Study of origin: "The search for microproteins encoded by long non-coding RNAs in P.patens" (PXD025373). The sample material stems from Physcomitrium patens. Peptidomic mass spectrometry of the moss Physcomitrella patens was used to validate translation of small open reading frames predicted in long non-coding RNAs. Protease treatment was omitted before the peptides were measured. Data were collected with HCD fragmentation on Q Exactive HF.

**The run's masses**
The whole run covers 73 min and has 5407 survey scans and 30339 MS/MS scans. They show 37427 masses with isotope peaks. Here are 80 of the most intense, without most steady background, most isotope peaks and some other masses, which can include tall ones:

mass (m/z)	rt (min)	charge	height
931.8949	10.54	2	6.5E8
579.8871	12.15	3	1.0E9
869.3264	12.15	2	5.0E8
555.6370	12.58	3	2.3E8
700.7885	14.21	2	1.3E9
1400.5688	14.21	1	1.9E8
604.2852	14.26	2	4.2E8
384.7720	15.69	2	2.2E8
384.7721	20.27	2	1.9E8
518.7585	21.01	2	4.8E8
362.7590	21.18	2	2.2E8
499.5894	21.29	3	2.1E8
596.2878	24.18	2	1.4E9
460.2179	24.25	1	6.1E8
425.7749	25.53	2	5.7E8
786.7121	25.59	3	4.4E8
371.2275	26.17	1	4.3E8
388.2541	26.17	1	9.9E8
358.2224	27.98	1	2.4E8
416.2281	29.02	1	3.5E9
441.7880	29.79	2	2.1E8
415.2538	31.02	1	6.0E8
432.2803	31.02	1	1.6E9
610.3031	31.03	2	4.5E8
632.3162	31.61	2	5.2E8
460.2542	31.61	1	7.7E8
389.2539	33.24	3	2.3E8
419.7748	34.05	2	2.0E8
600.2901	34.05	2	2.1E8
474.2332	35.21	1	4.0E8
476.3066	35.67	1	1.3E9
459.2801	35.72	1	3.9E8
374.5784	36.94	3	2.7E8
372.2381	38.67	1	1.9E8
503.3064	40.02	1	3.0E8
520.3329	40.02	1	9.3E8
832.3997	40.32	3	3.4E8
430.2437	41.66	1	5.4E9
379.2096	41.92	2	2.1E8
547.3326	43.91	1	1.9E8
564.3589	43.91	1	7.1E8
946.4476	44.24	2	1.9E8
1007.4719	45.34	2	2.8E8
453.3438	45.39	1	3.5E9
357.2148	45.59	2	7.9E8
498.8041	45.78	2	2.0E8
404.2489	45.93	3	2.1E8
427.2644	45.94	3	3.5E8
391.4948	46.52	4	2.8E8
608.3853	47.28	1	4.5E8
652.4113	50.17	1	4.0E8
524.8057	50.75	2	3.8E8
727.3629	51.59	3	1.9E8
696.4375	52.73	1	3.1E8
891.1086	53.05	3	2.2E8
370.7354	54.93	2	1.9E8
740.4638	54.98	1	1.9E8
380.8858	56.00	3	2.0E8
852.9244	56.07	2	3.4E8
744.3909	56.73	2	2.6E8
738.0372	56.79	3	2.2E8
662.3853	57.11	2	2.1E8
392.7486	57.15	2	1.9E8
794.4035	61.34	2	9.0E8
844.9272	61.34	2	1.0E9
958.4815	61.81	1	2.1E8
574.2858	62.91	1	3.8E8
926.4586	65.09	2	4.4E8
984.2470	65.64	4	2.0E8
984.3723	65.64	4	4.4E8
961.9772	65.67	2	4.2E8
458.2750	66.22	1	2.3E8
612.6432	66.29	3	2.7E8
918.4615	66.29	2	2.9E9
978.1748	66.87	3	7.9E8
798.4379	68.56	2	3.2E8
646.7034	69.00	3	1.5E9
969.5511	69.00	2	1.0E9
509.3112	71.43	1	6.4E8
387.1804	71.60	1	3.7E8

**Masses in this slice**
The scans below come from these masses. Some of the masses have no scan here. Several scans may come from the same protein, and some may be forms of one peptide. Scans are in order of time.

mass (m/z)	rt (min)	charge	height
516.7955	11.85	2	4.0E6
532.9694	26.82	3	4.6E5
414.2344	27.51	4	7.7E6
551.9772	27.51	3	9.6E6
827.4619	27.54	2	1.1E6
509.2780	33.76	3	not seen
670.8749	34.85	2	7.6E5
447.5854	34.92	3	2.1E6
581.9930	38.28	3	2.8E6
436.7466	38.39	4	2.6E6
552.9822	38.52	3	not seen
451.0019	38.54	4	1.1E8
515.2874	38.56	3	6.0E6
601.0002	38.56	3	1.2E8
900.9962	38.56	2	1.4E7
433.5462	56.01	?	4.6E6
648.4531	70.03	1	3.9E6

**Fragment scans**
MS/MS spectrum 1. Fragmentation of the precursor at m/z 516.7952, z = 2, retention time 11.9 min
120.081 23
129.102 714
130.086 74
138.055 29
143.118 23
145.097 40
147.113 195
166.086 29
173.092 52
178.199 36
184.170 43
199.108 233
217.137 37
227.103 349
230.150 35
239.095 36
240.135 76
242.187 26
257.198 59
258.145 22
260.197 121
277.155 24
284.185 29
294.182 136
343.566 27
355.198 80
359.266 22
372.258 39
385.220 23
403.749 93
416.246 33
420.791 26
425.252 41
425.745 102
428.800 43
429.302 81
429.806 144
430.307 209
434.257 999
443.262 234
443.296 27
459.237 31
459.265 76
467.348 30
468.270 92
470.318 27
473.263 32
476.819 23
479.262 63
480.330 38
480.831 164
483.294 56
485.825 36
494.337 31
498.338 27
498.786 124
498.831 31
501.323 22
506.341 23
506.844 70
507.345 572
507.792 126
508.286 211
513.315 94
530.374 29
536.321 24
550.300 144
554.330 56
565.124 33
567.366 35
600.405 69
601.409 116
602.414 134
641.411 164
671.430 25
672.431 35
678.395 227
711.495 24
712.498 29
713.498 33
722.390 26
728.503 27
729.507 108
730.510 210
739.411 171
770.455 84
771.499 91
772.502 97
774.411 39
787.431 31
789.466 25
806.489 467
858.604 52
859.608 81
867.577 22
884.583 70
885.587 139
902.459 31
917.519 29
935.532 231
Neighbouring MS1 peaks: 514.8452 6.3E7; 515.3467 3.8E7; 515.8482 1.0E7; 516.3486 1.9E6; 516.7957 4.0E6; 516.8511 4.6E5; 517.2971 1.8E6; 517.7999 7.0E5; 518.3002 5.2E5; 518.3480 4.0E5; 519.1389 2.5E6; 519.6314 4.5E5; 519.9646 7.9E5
Ion assignments: {"166.086": "y1", "294.182": "y2", "479.262": "y4", "240.135": "y4 2+", "550.300": "y5", "678.395": "y6", "806.489": "y7", "403.749": "y7 2+", "935.532": "y8", "468.270": "y8 2+", "227.103": "b2", "355.198": "b3", "483.294": "b4", "554.330": "b5", "739.411": "b7", "434.257": "b8 2+", "277.155": "y2-NH3", "789.466": "y7-NH3", "917.519": "y8-H2O", "459.265": "y8-H2O 2+", "536.321": "b5-H2O", "722.390": "b7-NH3", "425.252": "b8-H2O 2+", "425.745": "b8-NH3 2+", "199.108": "a2", "507.792": "parent-H2O 2+", "508.286": "parent-NH3 2+", "230.150": "int. EK-CO", "257.198": "int. KK", "258.145": "int. EK", "385.220": "int. KAGQ", "120.081": "imm F"}
Leading candidate: PEKKAGQKF (probable, 95%)

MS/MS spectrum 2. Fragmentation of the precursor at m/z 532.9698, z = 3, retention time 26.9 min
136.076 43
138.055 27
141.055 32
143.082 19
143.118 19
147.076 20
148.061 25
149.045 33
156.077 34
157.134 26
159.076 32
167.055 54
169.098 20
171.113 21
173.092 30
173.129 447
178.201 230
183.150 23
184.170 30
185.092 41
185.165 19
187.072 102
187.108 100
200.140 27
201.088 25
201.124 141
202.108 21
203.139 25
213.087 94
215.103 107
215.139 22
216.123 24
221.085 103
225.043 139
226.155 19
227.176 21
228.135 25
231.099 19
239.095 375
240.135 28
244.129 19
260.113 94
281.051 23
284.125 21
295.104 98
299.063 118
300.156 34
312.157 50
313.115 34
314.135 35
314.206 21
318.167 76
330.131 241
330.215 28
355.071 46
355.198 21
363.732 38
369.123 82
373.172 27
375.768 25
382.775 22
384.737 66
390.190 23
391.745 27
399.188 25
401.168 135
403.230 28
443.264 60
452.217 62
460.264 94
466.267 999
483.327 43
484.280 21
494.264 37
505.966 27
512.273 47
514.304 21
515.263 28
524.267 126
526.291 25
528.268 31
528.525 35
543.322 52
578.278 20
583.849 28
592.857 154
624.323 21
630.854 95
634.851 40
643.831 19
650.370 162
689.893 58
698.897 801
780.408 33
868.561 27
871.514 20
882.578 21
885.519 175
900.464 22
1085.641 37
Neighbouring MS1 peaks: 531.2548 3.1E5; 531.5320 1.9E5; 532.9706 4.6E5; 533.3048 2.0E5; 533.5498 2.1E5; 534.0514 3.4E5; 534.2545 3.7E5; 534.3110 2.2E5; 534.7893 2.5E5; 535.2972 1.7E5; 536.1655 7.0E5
Ion assignments: {"403.230": "y4", "330.215": "y6 2+", "885.519": "y8", "443.264": "y8 2+", "1085.641": "y10", "543.322": "y10 2+", "592.857": "y11 2+", "650.370": "y12 2+", "698.897": "y13 2+", "466.267": "y13 3+", "201.124": "b2", "512.273": "b5", "514.304": "y5-NH3", "583.849": "y11-H2O 2+", "689.893": "y13-H2O 2+", "494.264": "b5-H2O", "173.129": "a2", "484.280": "a5", "312.157": "int. PDV", "355.198": "int. PEK", "399.188": "int. PDVS"}
Leading candidate: SLPDVSLPEKKAGQK (secure, 99%)

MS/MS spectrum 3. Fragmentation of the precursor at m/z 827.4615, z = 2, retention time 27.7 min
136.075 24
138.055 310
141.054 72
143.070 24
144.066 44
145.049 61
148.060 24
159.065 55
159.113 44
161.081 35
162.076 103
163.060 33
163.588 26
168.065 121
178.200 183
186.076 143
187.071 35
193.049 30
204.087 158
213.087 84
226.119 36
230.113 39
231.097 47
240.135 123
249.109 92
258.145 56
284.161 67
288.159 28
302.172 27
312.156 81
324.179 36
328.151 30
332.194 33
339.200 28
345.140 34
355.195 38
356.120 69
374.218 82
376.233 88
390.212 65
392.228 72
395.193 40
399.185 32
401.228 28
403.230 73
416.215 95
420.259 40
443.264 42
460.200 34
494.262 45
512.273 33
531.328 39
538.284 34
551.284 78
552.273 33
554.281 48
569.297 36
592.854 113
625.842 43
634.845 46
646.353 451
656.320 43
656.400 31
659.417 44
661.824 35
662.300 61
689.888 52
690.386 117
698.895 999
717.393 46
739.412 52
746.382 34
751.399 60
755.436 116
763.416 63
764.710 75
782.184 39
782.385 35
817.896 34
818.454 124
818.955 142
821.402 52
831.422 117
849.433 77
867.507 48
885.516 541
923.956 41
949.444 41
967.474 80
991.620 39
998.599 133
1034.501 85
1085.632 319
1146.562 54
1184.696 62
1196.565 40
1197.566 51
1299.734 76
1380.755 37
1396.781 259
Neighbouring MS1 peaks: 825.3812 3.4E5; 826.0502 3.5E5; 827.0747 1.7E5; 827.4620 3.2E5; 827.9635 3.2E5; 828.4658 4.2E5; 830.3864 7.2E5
Against scan 2, this peptide measures about 57.02 Da heavier. Shared peaks include that scan's y4, y8, y8 2+, y10, y11 2+ and y13 2+. Shifted by that mass: scan 2's b2 to 258.145 (b3 here), b5 to 569.297 (b6 here).
Ion assignments: {"332.194": "y3", "403.230": "y4", "531.328": "y5", "659.417": "y6", "885.516": "y8", "443.264": "y8 2+", "998.599": "y9", "1085.632": "y10", "1184.696": "y11", "592.854": "y11 2+", "1299.734": "y12", "1396.781": "y13", "698.895": "y13 2+", "755.436": "y14 2+", "258.145": "b3", "355.195": "b4", "569.297": "b6", "656.320": "b7", "690.386": "b14 2+", "867.507": "y8-H2O", "689.888": "y13-H2O 2+", "240.135": "b3-H2O", "551.284": "b6-H2O", "751.399": "b8-H2O", "818.454": "parent-H2O 2+", "818.955": "parent-NH3 2+", "213.087": "int. PD", "312.156": "int. PDV", "399.185": "int. PDVS", "512.273": "int. PDVSL"}
Leading candidate: GSLPDVSLPEKKAGQK (secure, 99%)

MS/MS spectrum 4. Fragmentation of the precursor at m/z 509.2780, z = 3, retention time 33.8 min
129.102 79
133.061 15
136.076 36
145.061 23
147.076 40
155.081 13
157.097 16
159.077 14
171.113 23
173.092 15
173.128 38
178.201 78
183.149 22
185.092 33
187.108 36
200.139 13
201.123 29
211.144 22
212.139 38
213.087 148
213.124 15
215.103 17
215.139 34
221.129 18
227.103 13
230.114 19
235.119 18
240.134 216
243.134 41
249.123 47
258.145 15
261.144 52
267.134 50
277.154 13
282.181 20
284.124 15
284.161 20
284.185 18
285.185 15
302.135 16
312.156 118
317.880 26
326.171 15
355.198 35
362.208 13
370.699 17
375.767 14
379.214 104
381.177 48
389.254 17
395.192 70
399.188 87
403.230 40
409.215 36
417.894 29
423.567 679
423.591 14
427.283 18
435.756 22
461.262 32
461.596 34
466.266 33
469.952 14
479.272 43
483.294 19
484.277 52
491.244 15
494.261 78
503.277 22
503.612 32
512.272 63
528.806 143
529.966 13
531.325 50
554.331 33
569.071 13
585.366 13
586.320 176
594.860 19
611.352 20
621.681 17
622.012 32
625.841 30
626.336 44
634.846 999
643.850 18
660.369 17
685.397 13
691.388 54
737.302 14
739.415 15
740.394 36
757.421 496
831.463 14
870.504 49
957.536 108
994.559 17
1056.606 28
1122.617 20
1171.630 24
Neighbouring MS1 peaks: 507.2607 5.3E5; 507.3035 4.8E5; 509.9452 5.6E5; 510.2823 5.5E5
Compared with scan 3, the neutral mass is about 128.10 Da lighter. The peaks in common include that scan's b3 and b4. Moved by the same mass, divided by the ion's charge: that scan's y5 to 403.230 (y4 here), y6 to 531.325 (y5 here), y8 to 757.421 (y7 here), y8 2+ to 379.214 (y7 2+ here), y9 to 870.504 (y8 here).
Ion assignments: {"147.076": "y1", "403.230": "y4", "531.325": "y5", "660.369": "y6", "757.421": "y7", "379.214": "y7 2+", "870.504": "y8", "435.756": "y8 2+", "957.536": "y9", "479.272": "y9 2+", "1056.606": "y10", "528.806": "y10 2+", "1171.630": "y11", "586.320": "y11 2+", "634.846": "y12 2+", "423.567": "y12 3+", "691.388": "y13 2+", "461.262": "y13 3+", "145.061": "b2", "258.145": "b3", "355.198": "b4", "739.415": "y7-H2O", "740.394": "y7-NH3", "370.699": "y7-NH3 2+", "625.841": "y12-H2O 2+", "626.336": "y12-NH3 2+", "240.134": "b3-H2O", "503.277": "parent-H2O 3+", "173.128": "int. SL-CO", "183.149": "int. LP-CO", "185.092": "int. PD-CO", "187.108": "int. VS", "200.139": "int. KA", "201.123": "int. SL", "211.144": "int. LP", "213.087": "int. PD", "215.103": "int. DV", "227.103": "int. PE", "284.124": "int. DVS-H2O", "302.135": "int. DVS", "312.156": "int. PDV", "326.171": "int. LPD", "399.188": "int. PDVS", "483.294": "int. PEKK", "512.272": "int. PDVSL", "554.331": "int. PEKKA", "611.352": "int. PEKKAG", "461.596": "y13 3+ 13C", "503.612": "parent-H2O 3+ 13C"}
Leading candidate: GSLPDVSLPEKKAGQ (secure, 99%)

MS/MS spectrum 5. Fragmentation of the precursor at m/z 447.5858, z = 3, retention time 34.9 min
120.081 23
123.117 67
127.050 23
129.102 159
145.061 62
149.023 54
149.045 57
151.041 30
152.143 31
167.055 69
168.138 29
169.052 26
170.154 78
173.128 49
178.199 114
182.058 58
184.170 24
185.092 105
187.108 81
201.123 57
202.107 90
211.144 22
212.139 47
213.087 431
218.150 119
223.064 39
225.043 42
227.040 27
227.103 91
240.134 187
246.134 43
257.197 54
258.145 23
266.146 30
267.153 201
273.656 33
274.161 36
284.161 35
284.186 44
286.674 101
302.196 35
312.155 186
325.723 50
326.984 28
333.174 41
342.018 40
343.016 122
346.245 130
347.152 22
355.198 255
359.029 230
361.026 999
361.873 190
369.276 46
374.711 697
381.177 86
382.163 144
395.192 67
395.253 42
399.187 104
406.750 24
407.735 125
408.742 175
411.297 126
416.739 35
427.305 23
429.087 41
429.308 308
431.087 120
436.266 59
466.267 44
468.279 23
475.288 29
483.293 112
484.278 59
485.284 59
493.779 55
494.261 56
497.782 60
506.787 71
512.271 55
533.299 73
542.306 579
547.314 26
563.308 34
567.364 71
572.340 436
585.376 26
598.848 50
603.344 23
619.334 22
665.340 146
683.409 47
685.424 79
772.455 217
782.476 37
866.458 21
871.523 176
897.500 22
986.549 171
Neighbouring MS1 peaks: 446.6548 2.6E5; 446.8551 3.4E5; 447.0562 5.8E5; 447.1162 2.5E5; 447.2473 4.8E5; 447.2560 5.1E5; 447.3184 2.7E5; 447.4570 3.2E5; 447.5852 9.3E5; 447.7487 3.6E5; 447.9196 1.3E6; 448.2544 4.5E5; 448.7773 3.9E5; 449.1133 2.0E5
Against scan 4, the neutral mass is about 185.08 Da lighter. Shared peaks include scan 4's b2, b3 and b4. Moved by the same mass, divided by the ion's charge: scan 4's y4 to 218.150 (y2 here), y5 to 346.245 (y3 here), y6 to 475.288 (y4 here), y7 to 572.340 (y5 here), y7 2+ to 286.674 (y5 2+ here).
Ion assignments: {"218.150": "y2", "346.245": "y3", "475.288": "y4", "572.340": "y5", "286.674": "y5 2+", "685.424": "y6", "772.455": "y7", "871.523": "y8", "436.266": "y8 2+", "986.549": "y9", "493.779": "y9 2+", "542.306": "y10 2+", "361.873": "y10 3+", "598.848": "y11 2+", "145.061": "b2", "258.145": "b3", "355.198": "b4", "866.458": "b9", "201.123": "y2-NH3", "533.299": "y10-H2O 2+", "127.050": "b2-H2O", "240.134": "b3-H2O", "312.155": "int. PDV", "399.187": "int. PDVS", "468.279": "int. LPEK", "483.293": "int. PEKK", "512.271": "int. PDVSL"}
Leading candidate: GSLPDVSLPEKKA (secure, 99%)

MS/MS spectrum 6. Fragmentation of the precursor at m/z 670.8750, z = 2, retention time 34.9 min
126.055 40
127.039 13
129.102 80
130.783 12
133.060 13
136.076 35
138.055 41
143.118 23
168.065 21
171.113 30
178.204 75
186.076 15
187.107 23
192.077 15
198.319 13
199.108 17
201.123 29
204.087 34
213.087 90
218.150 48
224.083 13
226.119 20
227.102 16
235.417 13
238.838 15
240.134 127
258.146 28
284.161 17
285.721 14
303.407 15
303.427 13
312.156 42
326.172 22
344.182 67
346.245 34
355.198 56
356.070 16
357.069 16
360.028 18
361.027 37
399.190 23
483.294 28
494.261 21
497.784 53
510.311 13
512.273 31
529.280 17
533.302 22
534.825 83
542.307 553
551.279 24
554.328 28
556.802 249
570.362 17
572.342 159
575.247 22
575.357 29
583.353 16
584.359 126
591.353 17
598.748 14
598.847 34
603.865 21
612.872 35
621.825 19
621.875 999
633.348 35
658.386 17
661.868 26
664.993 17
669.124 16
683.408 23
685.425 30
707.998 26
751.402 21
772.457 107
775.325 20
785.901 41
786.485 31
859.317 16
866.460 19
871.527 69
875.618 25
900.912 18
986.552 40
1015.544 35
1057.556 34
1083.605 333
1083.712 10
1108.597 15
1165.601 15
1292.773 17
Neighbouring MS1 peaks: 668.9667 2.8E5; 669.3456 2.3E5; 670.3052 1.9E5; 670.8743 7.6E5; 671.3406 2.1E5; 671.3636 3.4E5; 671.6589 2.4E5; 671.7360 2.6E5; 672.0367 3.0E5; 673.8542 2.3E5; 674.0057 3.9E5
Same neutral mass as scan 5, in a different charge state and at about the same time. Recurring here: that scan's y3, y5, y6, y7, y8, y9, y10 2+ and y11 2+.
Ion assignments: {"218.150": "y2", "346.245": "y3", "572.342": "y5", "685.425": "y6", "772.457": "y7", "871.527": "y8", "986.552": "y9", "1083.605": "y10", "542.307": "y10 2+", "598.847": "y11 2+", "258.146": "b3", "355.198": "b4", "866.460": "b9", "201.123": "y2-NH3", "554.328": "y5-H2O", "533.302": "y10-H2O 2+", "240.134": "b3-H2O", "551.279": "b6-H2O", "751.402": "b8-H2O", "661.868": "parent-H2O 2+", "312.156": "int. PDV", "326.172": "int. LPD", "399.190": "int. PDVS", "483.294": "int. PEKK", "512.273": "int. PDVSL"}
Leading candidate: GSLPDVSLPEKKA (secure, 99%)

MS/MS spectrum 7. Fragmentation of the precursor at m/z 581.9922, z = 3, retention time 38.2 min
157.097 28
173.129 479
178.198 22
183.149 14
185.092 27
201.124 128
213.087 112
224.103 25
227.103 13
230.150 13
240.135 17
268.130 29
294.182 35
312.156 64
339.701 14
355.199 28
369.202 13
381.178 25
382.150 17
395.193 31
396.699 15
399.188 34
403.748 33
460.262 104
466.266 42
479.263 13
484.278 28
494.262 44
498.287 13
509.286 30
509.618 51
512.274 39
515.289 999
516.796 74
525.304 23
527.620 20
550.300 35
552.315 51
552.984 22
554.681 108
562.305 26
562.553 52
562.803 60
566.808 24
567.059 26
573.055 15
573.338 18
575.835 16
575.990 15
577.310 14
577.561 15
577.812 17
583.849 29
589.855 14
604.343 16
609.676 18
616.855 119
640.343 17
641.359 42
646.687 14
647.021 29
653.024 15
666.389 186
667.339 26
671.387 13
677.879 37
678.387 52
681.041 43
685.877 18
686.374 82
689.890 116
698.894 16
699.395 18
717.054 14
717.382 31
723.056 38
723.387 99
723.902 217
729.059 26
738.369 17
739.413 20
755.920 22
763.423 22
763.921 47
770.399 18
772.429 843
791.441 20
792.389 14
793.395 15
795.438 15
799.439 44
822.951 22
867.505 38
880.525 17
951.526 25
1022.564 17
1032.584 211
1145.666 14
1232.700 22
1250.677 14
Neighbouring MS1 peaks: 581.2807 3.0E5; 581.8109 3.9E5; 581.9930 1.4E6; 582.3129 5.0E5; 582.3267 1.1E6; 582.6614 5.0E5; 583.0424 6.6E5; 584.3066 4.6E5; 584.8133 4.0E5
Relative to scan 2, this peptide measures about 147.07 Da heavier. Recurring here: scan 2's b2 and b5. Shifted by that mass, divided by the ion's charge: that scan's y4 to 550.300 (y5 here), y6 2+ to 403.748 (y7 2+ here), y8 to 1032.584 (y9 here), y8 2+ to 516.796 (y9 2+ here), y10 to 1232.700 (y11 here).
Ion assignments: {"294.182": "y2", "479.263": "y4", "240.135": "y4 2+", "550.300": "y5", "339.701": "y6 2+", "403.748": "y7 2+", "1032.584": "y9", "516.796": "y9 2+", "1145.666": "y10", "573.338": "y10 2+", "1232.700": "y11", "616.855": "y11 2+", "666.389": "y12 2+", "723.902": "y13 2+", "772.429": "y14 2+", "515.289": "y14 3+", "552.984": "y15 3+", "201.124": "b2", "512.274": "b5", "763.423": "y14-H2O 2+", "763.921": "y14-NH3 2+", "395.193": "b4-H2O", "494.262": "b5-H2O", "717.382": "b14-NH3 2+", "173.129": "a2", "484.278": "a5", "575.990": "parent-H2O 3+", "185.092": "int. PD-CO", "213.087": "int. PD", "227.103": "int. PE", "312.156": "int. PDV", "355.199": "int. PEK", "399.188": "int. PDVS"}
Leading candidate: SLPDVSLPEKKAGQKF (secure, 99%)

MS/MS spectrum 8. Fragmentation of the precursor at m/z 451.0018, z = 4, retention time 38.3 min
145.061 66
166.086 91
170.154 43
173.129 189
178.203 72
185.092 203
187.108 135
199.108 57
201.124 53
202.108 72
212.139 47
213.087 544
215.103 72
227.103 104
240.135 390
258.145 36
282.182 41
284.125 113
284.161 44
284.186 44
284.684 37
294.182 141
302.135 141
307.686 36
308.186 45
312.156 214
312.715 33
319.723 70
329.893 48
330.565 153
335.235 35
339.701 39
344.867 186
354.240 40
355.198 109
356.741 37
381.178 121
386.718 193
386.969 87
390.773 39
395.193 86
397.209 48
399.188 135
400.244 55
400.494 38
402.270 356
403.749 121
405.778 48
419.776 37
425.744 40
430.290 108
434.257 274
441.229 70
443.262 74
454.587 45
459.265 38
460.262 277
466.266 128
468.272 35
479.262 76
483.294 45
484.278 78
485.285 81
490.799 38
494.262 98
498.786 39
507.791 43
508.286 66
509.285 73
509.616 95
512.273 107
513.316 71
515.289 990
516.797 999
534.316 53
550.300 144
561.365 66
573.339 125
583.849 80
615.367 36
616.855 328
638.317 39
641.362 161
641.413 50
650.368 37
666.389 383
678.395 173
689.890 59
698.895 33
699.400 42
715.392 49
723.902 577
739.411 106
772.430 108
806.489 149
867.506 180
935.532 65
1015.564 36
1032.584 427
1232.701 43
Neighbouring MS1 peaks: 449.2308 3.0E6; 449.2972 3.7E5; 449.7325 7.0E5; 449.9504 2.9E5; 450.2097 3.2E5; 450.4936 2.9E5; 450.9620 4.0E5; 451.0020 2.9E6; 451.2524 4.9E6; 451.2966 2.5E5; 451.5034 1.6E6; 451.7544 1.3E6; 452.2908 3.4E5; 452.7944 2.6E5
Relative to scan 7, the neutral mass is about 57.02 Da heavier. Recurring here: scan 7's y9 2+, y10 2+, y11, y11 2+, y12 2+, y13 2+, y14 2+ and y14 3+. Moved by the same mass: scan 7's b2 to 258.145 (b3 here).
Ion assignments: {"166.086": "y1", "294.182": "y2", "479.262": "y4", "240.135": "y4 2+", "550.300": "y5", "678.395": "y6", "339.701": "y6 2+", "806.489": "y7", "403.749": "y7 2+", "935.532": "y8", "468.272": "y8 2+", "1032.584": "y9", "516.797": "y9 2+", "344.867": "y9 3+", "573.339": "y10 2+", "1232.701": "y11", "616.855": "y11 2+", "666.389": "y12 2+", "723.902": "y13 2+", "772.430": "y14 2+", "515.289": "y14 3+", "386.718": "y14 4+", "145.061": "b2", "258.145": "b3", "355.198": "b4", "459.265": "y8-H2O 2+", "1015.564": "y9-NH3", "507.791": "y9-H2O 2+", "508.286": "y9-NH3 2+", "715.392": "y13-NH3 2+", "638.317": "b7-H2O", "173.129": "int. SL-CO", "185.092": "int. PD-CO", "187.108": "int. VS", "199.108": "int. PE-CO", "201.124": "int. SL", "213.087": "int. PD", "215.103": "int. DV", "227.103": "int. PE", "284.125": "int. DVS-H2O", "302.135": "int. DVS", "312.156": "int. PDV", "399.188": "int. PDVS", "483.294": "int. PEKK", "512.273": "int. PDVSL", "386.969": "y14 4+ 13C"}
Leading candidate: GSLPDVSLPEKKAGQKF (secure, 99%)

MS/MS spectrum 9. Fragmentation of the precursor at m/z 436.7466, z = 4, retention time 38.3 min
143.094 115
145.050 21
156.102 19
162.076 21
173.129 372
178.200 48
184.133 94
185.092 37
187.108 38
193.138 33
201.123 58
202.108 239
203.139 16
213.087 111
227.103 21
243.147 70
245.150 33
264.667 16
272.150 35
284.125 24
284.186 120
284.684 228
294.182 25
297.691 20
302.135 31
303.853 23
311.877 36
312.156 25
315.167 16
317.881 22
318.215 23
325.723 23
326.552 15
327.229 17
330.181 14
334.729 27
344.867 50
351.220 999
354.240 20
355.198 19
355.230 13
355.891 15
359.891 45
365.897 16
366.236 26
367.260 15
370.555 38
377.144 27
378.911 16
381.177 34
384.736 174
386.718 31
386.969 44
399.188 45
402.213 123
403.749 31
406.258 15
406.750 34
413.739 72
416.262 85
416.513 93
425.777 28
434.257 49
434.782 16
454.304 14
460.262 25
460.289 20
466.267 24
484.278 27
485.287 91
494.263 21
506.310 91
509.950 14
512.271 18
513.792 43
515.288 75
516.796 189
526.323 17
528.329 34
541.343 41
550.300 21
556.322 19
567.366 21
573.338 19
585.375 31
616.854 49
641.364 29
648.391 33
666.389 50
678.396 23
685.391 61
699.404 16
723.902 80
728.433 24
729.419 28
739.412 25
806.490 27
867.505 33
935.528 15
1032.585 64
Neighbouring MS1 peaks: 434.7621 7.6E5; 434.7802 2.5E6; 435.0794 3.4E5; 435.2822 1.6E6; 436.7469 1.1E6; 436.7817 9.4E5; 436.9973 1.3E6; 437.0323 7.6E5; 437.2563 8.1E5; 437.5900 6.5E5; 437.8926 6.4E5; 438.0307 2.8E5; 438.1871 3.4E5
The same neutral mass as scan 7, at another charge and at about the same time. The peaks in common include scan 7's y7 2+, y9, y9 2+, y10 2+, y11 2+, y12 2+, y13 2+ and y14 3+.
Ion assignments: {"294.182": "y2", "550.300": "y5", "678.396": "y6", "806.490": "y7", "403.749": "y7 2+", "935.528": "y8", "1032.585": "y9", "516.796": "y9 2+", "344.867": "y9 3+", "573.338": "y10 2+", "616.854": "y11 2+", "666.389": "y12 2+", "723.902": "y13 2+", "515.288": "y14 3+", "386.718": "y14 4+", "201.123": "b2", "512.271": "b5", "494.263": "b5-H2O", "173.129": "a2", "484.278": "a5", "284.125": "int. DVS-H2O", "302.135": "int. DVS", "312.156": "int. PDV", "355.198": "int. PEK", "399.188": "int. PDVS", "386.969": "y14 4+ 13C"}
Leading candidate: SLPDVSLPEKKAGQKF (secure, 99%)

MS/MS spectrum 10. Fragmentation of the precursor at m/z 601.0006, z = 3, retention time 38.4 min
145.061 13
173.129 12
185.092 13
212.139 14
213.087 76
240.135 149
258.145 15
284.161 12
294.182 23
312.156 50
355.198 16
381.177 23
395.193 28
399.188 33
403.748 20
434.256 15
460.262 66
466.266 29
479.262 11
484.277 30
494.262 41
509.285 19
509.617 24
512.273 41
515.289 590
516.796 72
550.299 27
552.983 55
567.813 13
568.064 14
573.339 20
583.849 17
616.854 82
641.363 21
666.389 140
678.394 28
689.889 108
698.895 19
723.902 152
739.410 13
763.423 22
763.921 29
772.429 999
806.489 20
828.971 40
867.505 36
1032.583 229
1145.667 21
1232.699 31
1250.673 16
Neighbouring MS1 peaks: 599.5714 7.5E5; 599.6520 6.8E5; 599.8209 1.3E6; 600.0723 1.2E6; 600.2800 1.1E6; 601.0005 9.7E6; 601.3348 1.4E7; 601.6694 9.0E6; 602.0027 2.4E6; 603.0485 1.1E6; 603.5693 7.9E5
Same neutral mass as scan 8, in a different charge state and at about the same time. Recurring here: that scan's y9 2+, y10 2+, y11, y11 2+, y12 2+, y13 2+, y14 2+ and y14 3+.
Ion assignments: {"294.182": "y2", "479.262": "y4", "240.135": "y4 2+", "550.299": "y5", "678.394": "y6", "806.489": "y7", "403.748": "y7 2+", "1032.583": "y9", "516.796": "y9 2+", "1145.667": "y10", "573.339": "y10 2+", "1232.699": "y11", "616.854": "y11 2+", "666.389": "y12 2+", "723.902": "y13 2+", "772.429": "y14 2+", "515.289": "y14 3+", "828.971": "y15 2+", "552.983": "y15 3+", "145.061": "b2", "258.145": "b3", "355.198": "b4", "763.423": "y14-H2O 2+", "763.921": "y14-NH3 2+", "185.092": "int. PD-CO", "213.087": "int. PD", "312.156": "int. PDV", "399.188": "int. PDVS", "512.273": "int. PDVSL"}
Leading candidate: GSLPDVSLPEKKAGQKF (secure, 99%)

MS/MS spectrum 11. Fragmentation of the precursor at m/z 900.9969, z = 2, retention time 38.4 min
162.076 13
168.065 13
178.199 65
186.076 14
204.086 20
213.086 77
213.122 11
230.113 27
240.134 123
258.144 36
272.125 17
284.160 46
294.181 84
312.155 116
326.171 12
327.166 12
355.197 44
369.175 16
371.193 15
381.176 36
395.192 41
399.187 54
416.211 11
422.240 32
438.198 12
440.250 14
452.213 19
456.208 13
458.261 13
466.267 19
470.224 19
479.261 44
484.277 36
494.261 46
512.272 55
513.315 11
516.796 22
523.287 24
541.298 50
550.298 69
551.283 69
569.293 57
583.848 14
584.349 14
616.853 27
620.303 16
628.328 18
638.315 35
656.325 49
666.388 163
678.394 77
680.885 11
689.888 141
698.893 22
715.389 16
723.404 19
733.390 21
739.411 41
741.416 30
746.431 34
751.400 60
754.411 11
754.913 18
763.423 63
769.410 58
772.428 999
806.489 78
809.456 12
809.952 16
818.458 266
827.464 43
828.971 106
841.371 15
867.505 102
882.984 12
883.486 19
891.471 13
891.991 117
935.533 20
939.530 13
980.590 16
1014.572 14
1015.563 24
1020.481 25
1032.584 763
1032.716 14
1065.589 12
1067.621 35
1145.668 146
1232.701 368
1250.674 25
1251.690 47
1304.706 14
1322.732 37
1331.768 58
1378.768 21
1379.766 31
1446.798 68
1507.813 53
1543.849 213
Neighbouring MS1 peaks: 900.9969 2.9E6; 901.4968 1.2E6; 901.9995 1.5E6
The same neutral mass as scan 10, in a different charge state and at about the same time. The peaks in common include that scan's y9, y9 2+, y10, y11, y11 2+, y12 2+, y14 2+ and y15 2+.
Ion assignments: {"294.181": "y2", "422.240": "y3", "479.261": "y4", "550.298": "y5", "678.394": "y6", "806.489": "y7", "935.533": "y8", "1032.584": "y9", "516.796": "y9 2+", "1145.668": "y10", "1232.701": "y11", "616.853": "y11 2+", "1331.768": "y12", "666.388": "y12 2+", "1446.798": "y13", "1543.849": "y14", "772.428": "y14 2+", "828.971": "y15 2+", "258.144": "b3", "355.197": "b4", "470.224": "b5", "569.293": "b6", "656.325": "b7", "769.410": "b8", "1251.690": "b12", "1322.732": "b13", "1379.766": "b14", "1507.813": "b15", "754.411": "b15 2+", "818.458": "b16 2+", "1014.572": "y9-H2O", "1015.563": "y9-NH3", "715.389": "y13-NH3 2+", "763.423": "y14-H2O 2+", "240.134": "b3-H2O", "452.213": "b5-H2O", "551.283": "b6-H2O", "638.315": "b7-H2O", "751.400": "b8-H2O", "809.456": "b16-H2O 2+", "809.952": "b16-NH3 2+", "541.298": "a6", "628.328": "a7", "741.416": "a8", "891.991": "parent-H2O 2+", "213.086": "int. PD", "312.155": "int. PDV", "326.171": "int. LPD", "399.187": "int. PDVS", "512.272": "int. PDVSL", "754.913": "b15 2+ 13C"}
Leading candidate: GSLPDVSLPEKKAGQKF (secure, 99%)

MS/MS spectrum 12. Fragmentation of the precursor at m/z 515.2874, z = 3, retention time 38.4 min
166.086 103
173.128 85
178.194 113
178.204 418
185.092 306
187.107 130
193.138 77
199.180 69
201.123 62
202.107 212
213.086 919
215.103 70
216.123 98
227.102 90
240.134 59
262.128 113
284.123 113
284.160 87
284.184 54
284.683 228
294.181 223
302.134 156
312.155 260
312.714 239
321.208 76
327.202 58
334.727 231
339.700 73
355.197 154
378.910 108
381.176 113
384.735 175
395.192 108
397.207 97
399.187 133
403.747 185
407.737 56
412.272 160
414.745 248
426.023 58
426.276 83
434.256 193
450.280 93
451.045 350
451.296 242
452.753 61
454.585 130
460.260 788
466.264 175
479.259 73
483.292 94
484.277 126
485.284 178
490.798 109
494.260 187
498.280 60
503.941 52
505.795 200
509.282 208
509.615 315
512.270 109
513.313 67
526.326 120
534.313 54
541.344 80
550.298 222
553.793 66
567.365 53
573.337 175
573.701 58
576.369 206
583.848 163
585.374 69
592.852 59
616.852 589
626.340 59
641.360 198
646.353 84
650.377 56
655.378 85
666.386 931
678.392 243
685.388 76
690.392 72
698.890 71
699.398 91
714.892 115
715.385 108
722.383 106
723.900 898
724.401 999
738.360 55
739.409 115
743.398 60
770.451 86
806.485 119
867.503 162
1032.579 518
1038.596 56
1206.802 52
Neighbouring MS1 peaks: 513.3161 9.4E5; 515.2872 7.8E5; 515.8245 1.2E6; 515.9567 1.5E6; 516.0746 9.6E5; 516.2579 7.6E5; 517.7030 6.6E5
Against scan 7, the neutral mass is about 200.11 Da lighter. The peaks in common include scan 7's y5, y6 2+, y7 2+, y9, y10 2+, y11 2+, y12 2+ and y13 2+. Shifted by that mass: scan 7's b5 to 312.155 (b3 here).
Ion assignments: {"166.086": "y1", "294.181": "y2", "479.259": "y4", "240.134": "y4 2+", "550.298": "y5", "678.392": "y6", "339.700": "y6 2+", "806.485": "y7", "403.747": "y7 2+", "1032.579": "y9", "573.337": "y10 2+", "616.852": "y11 2+", "666.386": "y12 2+", "723.900": "y13 2+", "213.086": "b2", "312.155": "b3", "399.187": "b4", "512.270": "b5", "738.360": "b7", "714.892": "y13-H2O 2+", "715.385": "y13-NH3 2+", "381.176": "b4-H2O", "494.260": "b5-H2O", "185.092": "a2", "284.160": "a3", "484.277": "a5", "509.282": "parent-H2O 3+", "509.615": "parent-NH3 3+", "173.128": "int. SL-CO", "187.107": "int. VS", "201.123": "int. SL", "215.103": "int. DV", "227.102": "int. PE", "284.123": "int. DVS-H2O", "302.134": "int. DVS", "355.197": "int. PEK", "483.292": "int. PEKK", "724.401": "y13 2+ 13C"}
Leading candidate: PDVSLPEKKAGQKF (secure, 99%)

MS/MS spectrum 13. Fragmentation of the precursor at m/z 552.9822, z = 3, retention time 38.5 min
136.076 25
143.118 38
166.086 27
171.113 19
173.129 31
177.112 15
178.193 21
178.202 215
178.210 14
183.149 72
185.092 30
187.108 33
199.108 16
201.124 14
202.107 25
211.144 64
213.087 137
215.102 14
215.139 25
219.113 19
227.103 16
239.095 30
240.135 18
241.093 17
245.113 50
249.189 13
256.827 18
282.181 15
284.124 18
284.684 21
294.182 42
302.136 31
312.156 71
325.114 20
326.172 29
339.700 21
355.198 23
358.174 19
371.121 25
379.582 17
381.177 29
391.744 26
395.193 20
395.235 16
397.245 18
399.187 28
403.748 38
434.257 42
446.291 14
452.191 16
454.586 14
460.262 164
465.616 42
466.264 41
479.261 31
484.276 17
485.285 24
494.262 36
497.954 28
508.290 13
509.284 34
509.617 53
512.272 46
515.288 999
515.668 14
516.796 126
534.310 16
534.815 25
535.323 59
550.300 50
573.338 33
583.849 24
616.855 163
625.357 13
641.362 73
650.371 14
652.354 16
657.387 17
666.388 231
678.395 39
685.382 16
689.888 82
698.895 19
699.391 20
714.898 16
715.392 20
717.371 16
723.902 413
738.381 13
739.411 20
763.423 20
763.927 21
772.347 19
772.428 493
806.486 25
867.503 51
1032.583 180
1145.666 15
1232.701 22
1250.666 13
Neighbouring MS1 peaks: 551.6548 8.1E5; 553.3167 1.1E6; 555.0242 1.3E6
Compared with scan 7, the neutral mass is about 87.03 Da lighter. Recurring here: scan 7's y10, y10 2+, y11, y11 2+, y12 2+, y13 2+, y14 2+ and y14 3+.
Ion assignments: {"166.086": "y1", "294.182": "y2", "479.261": "y4", "240.135": "y4 2+", "550.300": "y5", "678.395": "y6", "339.700": "y6 2+", "806.486": "y7", "403.748": "y7 2+", "1032.583": "y9", "516.796": "y9 2+", "1145.666": "y10", "573.338": "y10 2+", "1232.701": "y11", "616.855": "y11 2+", "666.388": "y12 2+", "723.902": "y13 2+", "772.428": "y14 2+", "515.288": "y14 3+", "211.144": "b2", "326.172": "b3", "512.272": "b5", "625.357": "b6", "395.235": "y7-NH3 2+", "657.387": "y12-H2O 2+", "714.898": "y13-H2O 2+", "715.392": "y13-NH3 2+", "763.423": "y14-H2O 2+", "494.262": "b5-H2O", "183.149": "a2", "484.276": "a5", "173.129": "int. SL-CO", "185.092": "int. PD-CO", "187.108": "int. VS", "199.108": "int. PE-CO", "201.124": "int. SL", "213.087": "int. PD", "215.102": "int. DV", "227.103": "int. PE", "284.124": "int. DVS-H2O", "302.136": "int. DVS", "312.156": "int. PDV", "355.198": "int. PEK", "397.245": "int. VSLP", "399.187": "int. PDVS", "763.927": "y14-H2O 2+ 13C"}
Leading candidate: LPDVSLPEKKAGQKF (secure, 99%)

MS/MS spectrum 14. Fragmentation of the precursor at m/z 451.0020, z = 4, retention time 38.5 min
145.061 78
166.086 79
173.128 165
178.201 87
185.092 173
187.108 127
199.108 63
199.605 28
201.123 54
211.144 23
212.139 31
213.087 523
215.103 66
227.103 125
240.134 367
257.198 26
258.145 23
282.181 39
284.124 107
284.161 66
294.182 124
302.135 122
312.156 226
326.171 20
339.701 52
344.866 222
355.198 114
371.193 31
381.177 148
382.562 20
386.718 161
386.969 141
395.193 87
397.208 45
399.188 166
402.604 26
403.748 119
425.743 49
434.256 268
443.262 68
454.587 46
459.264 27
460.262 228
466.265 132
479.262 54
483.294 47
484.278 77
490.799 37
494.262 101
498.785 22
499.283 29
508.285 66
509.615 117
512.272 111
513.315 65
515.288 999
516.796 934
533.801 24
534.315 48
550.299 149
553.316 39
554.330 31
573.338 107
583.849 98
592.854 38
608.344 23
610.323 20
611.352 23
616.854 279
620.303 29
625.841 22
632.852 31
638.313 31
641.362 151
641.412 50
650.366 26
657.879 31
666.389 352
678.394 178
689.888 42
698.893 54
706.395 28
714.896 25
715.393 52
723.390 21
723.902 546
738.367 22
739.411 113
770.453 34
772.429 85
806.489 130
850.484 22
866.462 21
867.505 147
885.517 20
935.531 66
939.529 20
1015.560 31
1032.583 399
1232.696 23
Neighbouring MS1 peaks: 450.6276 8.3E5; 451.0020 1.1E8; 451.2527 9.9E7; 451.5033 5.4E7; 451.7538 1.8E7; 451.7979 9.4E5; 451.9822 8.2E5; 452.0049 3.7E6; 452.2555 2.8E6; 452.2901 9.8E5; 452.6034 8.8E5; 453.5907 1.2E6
Same neutral mass as scan 11, in a different charge state and at about the same time. The peaks in common include that scan's y7, y8, y9, y9 2+, y11, y11 2+, y12 2+ and y14 2+.
Ion assignments: {"166.086": "y1", "294.182": "y2", "479.262": "y4", "240.134": "y4 2+", "550.299": "y5", "678.394": "y6", "339.701": "y6 2+", "806.489": "y7", "403.748": "y7 2+", "935.531": "y8", "1032.583": "y9", "516.796": "y9 2+", "344.866": "y9 3+", "573.338": "y10 2+", "382.562": "y10 3+", "1232.696": "y11", "616.854": "y11 2+", "666.389": "y12 2+", "723.902": "y13 2+", "772.429": "y14 2+", "515.288": "y14 3+", "386.718": "y14 4+", "145.061": "b2", "258.145": "b3", "355.198": "b4", "866.462": "b9", "459.264": "y8-H2O 2+", "1015.560": "y9-NH3", "508.285": "y9-NH3 2+", "608.344": "y11-NH3 2+", "657.879": "y12-NH3 2+", "714.896": "y13-H2O 2+", "715.393": "y13-NH3 2+", "638.313": "b7-H2O", "173.128": "int. SL-CO", "185.092": "int. PD-CO", "187.108": "int. VS", "199.108": "int. PE-CO", "201.123": "int. SL", "211.144": "int. LP", "213.087": "int. PD", "215.103": "int. DV", "227.103": "int. PE", "257.198": "int. KK", "284.124": "int. DVS-H2O", "302.135": "int. DVS", "312.156": "int. PDV", "326.171": "int. LPD", "399.188": "int. PDVS", "483.294": "int. PEKK", "512.272": "int. PDVSL", "554.330": "int. PEKKA", "611.352": "int. PEKKAG", "386.969": "y14 4+ 13C"}
Leading candidate: GSLPDVSLPEKKAGQKF (secure, 99%)

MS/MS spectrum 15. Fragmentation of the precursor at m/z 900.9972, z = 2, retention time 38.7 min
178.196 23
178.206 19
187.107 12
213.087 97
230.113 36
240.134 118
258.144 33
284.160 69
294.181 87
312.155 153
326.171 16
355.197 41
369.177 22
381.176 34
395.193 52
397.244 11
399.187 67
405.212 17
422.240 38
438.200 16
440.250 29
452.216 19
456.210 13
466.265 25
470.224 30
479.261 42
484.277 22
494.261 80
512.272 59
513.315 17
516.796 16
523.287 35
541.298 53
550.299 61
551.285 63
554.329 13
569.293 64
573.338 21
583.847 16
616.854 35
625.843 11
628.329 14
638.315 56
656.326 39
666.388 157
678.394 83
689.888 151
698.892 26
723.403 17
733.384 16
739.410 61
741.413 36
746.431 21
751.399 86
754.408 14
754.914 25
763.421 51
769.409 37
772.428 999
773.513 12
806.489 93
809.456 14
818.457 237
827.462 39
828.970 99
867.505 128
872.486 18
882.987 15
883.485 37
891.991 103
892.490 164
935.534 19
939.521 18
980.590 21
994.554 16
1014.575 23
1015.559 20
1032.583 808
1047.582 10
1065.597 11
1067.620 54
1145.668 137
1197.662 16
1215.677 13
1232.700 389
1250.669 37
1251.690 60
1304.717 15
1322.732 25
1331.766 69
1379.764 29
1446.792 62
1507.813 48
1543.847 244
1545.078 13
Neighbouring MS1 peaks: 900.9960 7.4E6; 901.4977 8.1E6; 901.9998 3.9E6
The same neutral mass as scan 10, at another charge and at about the same time. The peaks in common include that scan's y9 2+, y10, y10 2+, y11, y11 2+, y12 2+, y14 2+ and y15 2+.
Ion assignments: {"294.181": "y2", "422.240": "y3", "479.261": "y4", "550.299": "y5", "678.394": "y6", "806.489": "y7", "935.534": "y8", "1032.583": "y9", "516.796": "y9 2+", "1145.668": "y10", "573.338": "y10 2+", "1232.700": "y11", "616.854": "y11 2+", "1331.766": "y12", "666.388": "y12 2+", "1446.792": "y13", "1543.847": "y14", "772.428": "y14 2+", "828.970": "y15 2+", "872.486": "y16 2+", "258.144": "b3", "355.197": "b4", "470.224": "b5", "569.293": "b6", "656.326": "b7", "769.409": "b8", "1251.690": "b12", "1322.732": "b13", "1379.764": "b14", "1507.813": "b15", "754.408": "b15 2+", "818.457": "b16 2+", "405.212": "y3-NH3", "1014.575": "y9-H2O", "1015.559": "y9-NH3", "1215.677": "y11-NH3", "763.421": "y14-H2O 2+", "240.134": "b3-H2O", "452.216": "b5-H2O", "551.285": "b6-H2O", "638.315": "b7-H2O", "751.399": "b8-H2O", "1304.717": "b13-H2O", "809.456": "b16-H2O 2+", "541.298": "a6", "628.329": "a7", "741.413": "a8", "891.991": "parent-H2O 2+", "892.490": "parent-NH3 2+", "187.107": "int. VS", "213.087": "int. PD", "312.155": "int. PDV", "326.171": "int. LPD", "397.244": "int. VSLP", "399.187": "int. PDVS", "512.272": "int. PDVSL", "554.329": "int. PEKKA", "754.914": "b15 2+ 13C"}
Leading candidate: GSLPDVSLPEKKAGQKF (secure, 99%)

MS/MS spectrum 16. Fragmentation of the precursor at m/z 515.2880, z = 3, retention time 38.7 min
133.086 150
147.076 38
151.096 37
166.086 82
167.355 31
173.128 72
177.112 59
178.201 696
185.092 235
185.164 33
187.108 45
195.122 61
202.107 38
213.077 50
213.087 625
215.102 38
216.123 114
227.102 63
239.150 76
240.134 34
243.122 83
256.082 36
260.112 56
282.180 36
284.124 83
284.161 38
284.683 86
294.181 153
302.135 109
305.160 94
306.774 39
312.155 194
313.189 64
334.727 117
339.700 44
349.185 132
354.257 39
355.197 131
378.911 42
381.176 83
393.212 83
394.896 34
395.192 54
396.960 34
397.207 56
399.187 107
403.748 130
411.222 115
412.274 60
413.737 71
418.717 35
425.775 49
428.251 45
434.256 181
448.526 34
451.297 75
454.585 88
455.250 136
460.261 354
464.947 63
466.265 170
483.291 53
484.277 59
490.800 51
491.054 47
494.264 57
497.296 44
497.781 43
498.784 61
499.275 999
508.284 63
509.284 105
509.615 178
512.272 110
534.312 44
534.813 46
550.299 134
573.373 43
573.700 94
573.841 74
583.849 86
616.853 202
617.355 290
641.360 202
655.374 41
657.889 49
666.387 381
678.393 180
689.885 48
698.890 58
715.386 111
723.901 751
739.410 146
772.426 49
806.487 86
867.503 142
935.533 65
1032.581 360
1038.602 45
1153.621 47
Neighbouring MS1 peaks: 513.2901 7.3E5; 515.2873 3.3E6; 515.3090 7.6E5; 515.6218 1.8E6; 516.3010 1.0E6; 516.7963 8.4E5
The same precursor as scan 12 and at about the same time. The peaks in common include that scan's y6, y6 2+, y7, y7 2+, y9, y11 2+, y12 2+ and y13 2+.
Ion assignments: {"166.086": "y1", "294.181": "y2", "240.134": "y4 2+", "550.299": "y5", "678.393": "y6", "339.700": "y6 2+", "806.487": "y7", "403.748": "y7 2+", "935.533": "y8", "1032.581": "y9", "616.853": "y11 2+", "666.387": "y12 2+", "723.901": "y13 2+", "213.087": "b2", "312.155": "b3", "399.187": "b4", "512.272": "b5", "497.781": "b9 2+", "689.885": "b13 2+", "508.284": "y9-NH3 2+", "715.386": "y13-NH3 2+", "381.176": "b4-H2O", "494.264": "b5-H2O", "185.092": "a2", "284.161": "a3", "484.277": "a5", "509.284": "parent-H2O 3+", "509.615": "parent-NH3 3+", "772.426": "parent 2+", "284.124": "int. DVS-H2O", "302.135": "int. DVS", "355.197": "int. PEK", "483.291": "int. PEKK", "617.355": "y11 2+ 13C"}
Leading candidate: PDVSLPEKKAGQKF (secure, 99%)

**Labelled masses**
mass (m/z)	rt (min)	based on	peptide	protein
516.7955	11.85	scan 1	PEKKAGQKF	Uncharacterized protein (A0A2K1IX92)
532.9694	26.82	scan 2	SLPDVSLPEKKAGQK	Uncharacterized protein (A0A2K1IX92)
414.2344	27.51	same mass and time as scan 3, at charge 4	GSLPDVSLPEKKAGQK	Uncharacterized protein (A0A2K1IX92)
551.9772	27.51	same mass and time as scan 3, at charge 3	GSLPDVSLPEKKAGQK	Uncharacterized protein (A0A2K1IX92)
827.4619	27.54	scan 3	GSLPDVSLPEKKAGQK	Uncharacterized protein (A0A2K1IX92)
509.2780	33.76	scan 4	GSLPDVSLPEKKAGQ	Uncharacterized protein (A0A2K1IX92)
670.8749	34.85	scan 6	GSLPDVSLPEKKA	Uncharacterized protein (A0A2K1IX92)
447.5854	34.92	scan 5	GSLPDVSLPEKKA	Uncharacterized protein (A0A2K1IX92)
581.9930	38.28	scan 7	SLPDVSLPEKKAGQKF	Uncharacterized protein (A0A2K1IX92)
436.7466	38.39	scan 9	SLPDVSLPEKKAGQKF	Uncharacterized protein (A0A2K1IX92)
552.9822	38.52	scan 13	LPDVSLPEKKAGQKF	Uncharacterized protein (A0A2K1IX92)
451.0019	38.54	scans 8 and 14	GSLPDVSLPEKKAGQKF	Uncharacterized protein (A0A2K1IX92)
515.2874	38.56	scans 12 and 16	PDVSLPEKKAGQKF	Uncharacterized protein (A0A2K1IX92)
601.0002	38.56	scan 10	GSLPDVSLPEKKAGQKF	Uncharacterized protein (A0A2K1IX92)
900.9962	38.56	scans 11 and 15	GSLPDVSLPEKKAGQKF	Uncharacterized protein (A0A2K1IX92)
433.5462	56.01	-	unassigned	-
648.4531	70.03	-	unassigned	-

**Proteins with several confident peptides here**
- Scans 1, 2, 3, 4, 5, 6, 7, 8, 9, 10, 11, 12, 13, 14, 15 and 16: 9 peptides of Uncharacterized protein (LOC112272658, A0A2K1IX92). These scans cover residues 262-278 of its 278 residues.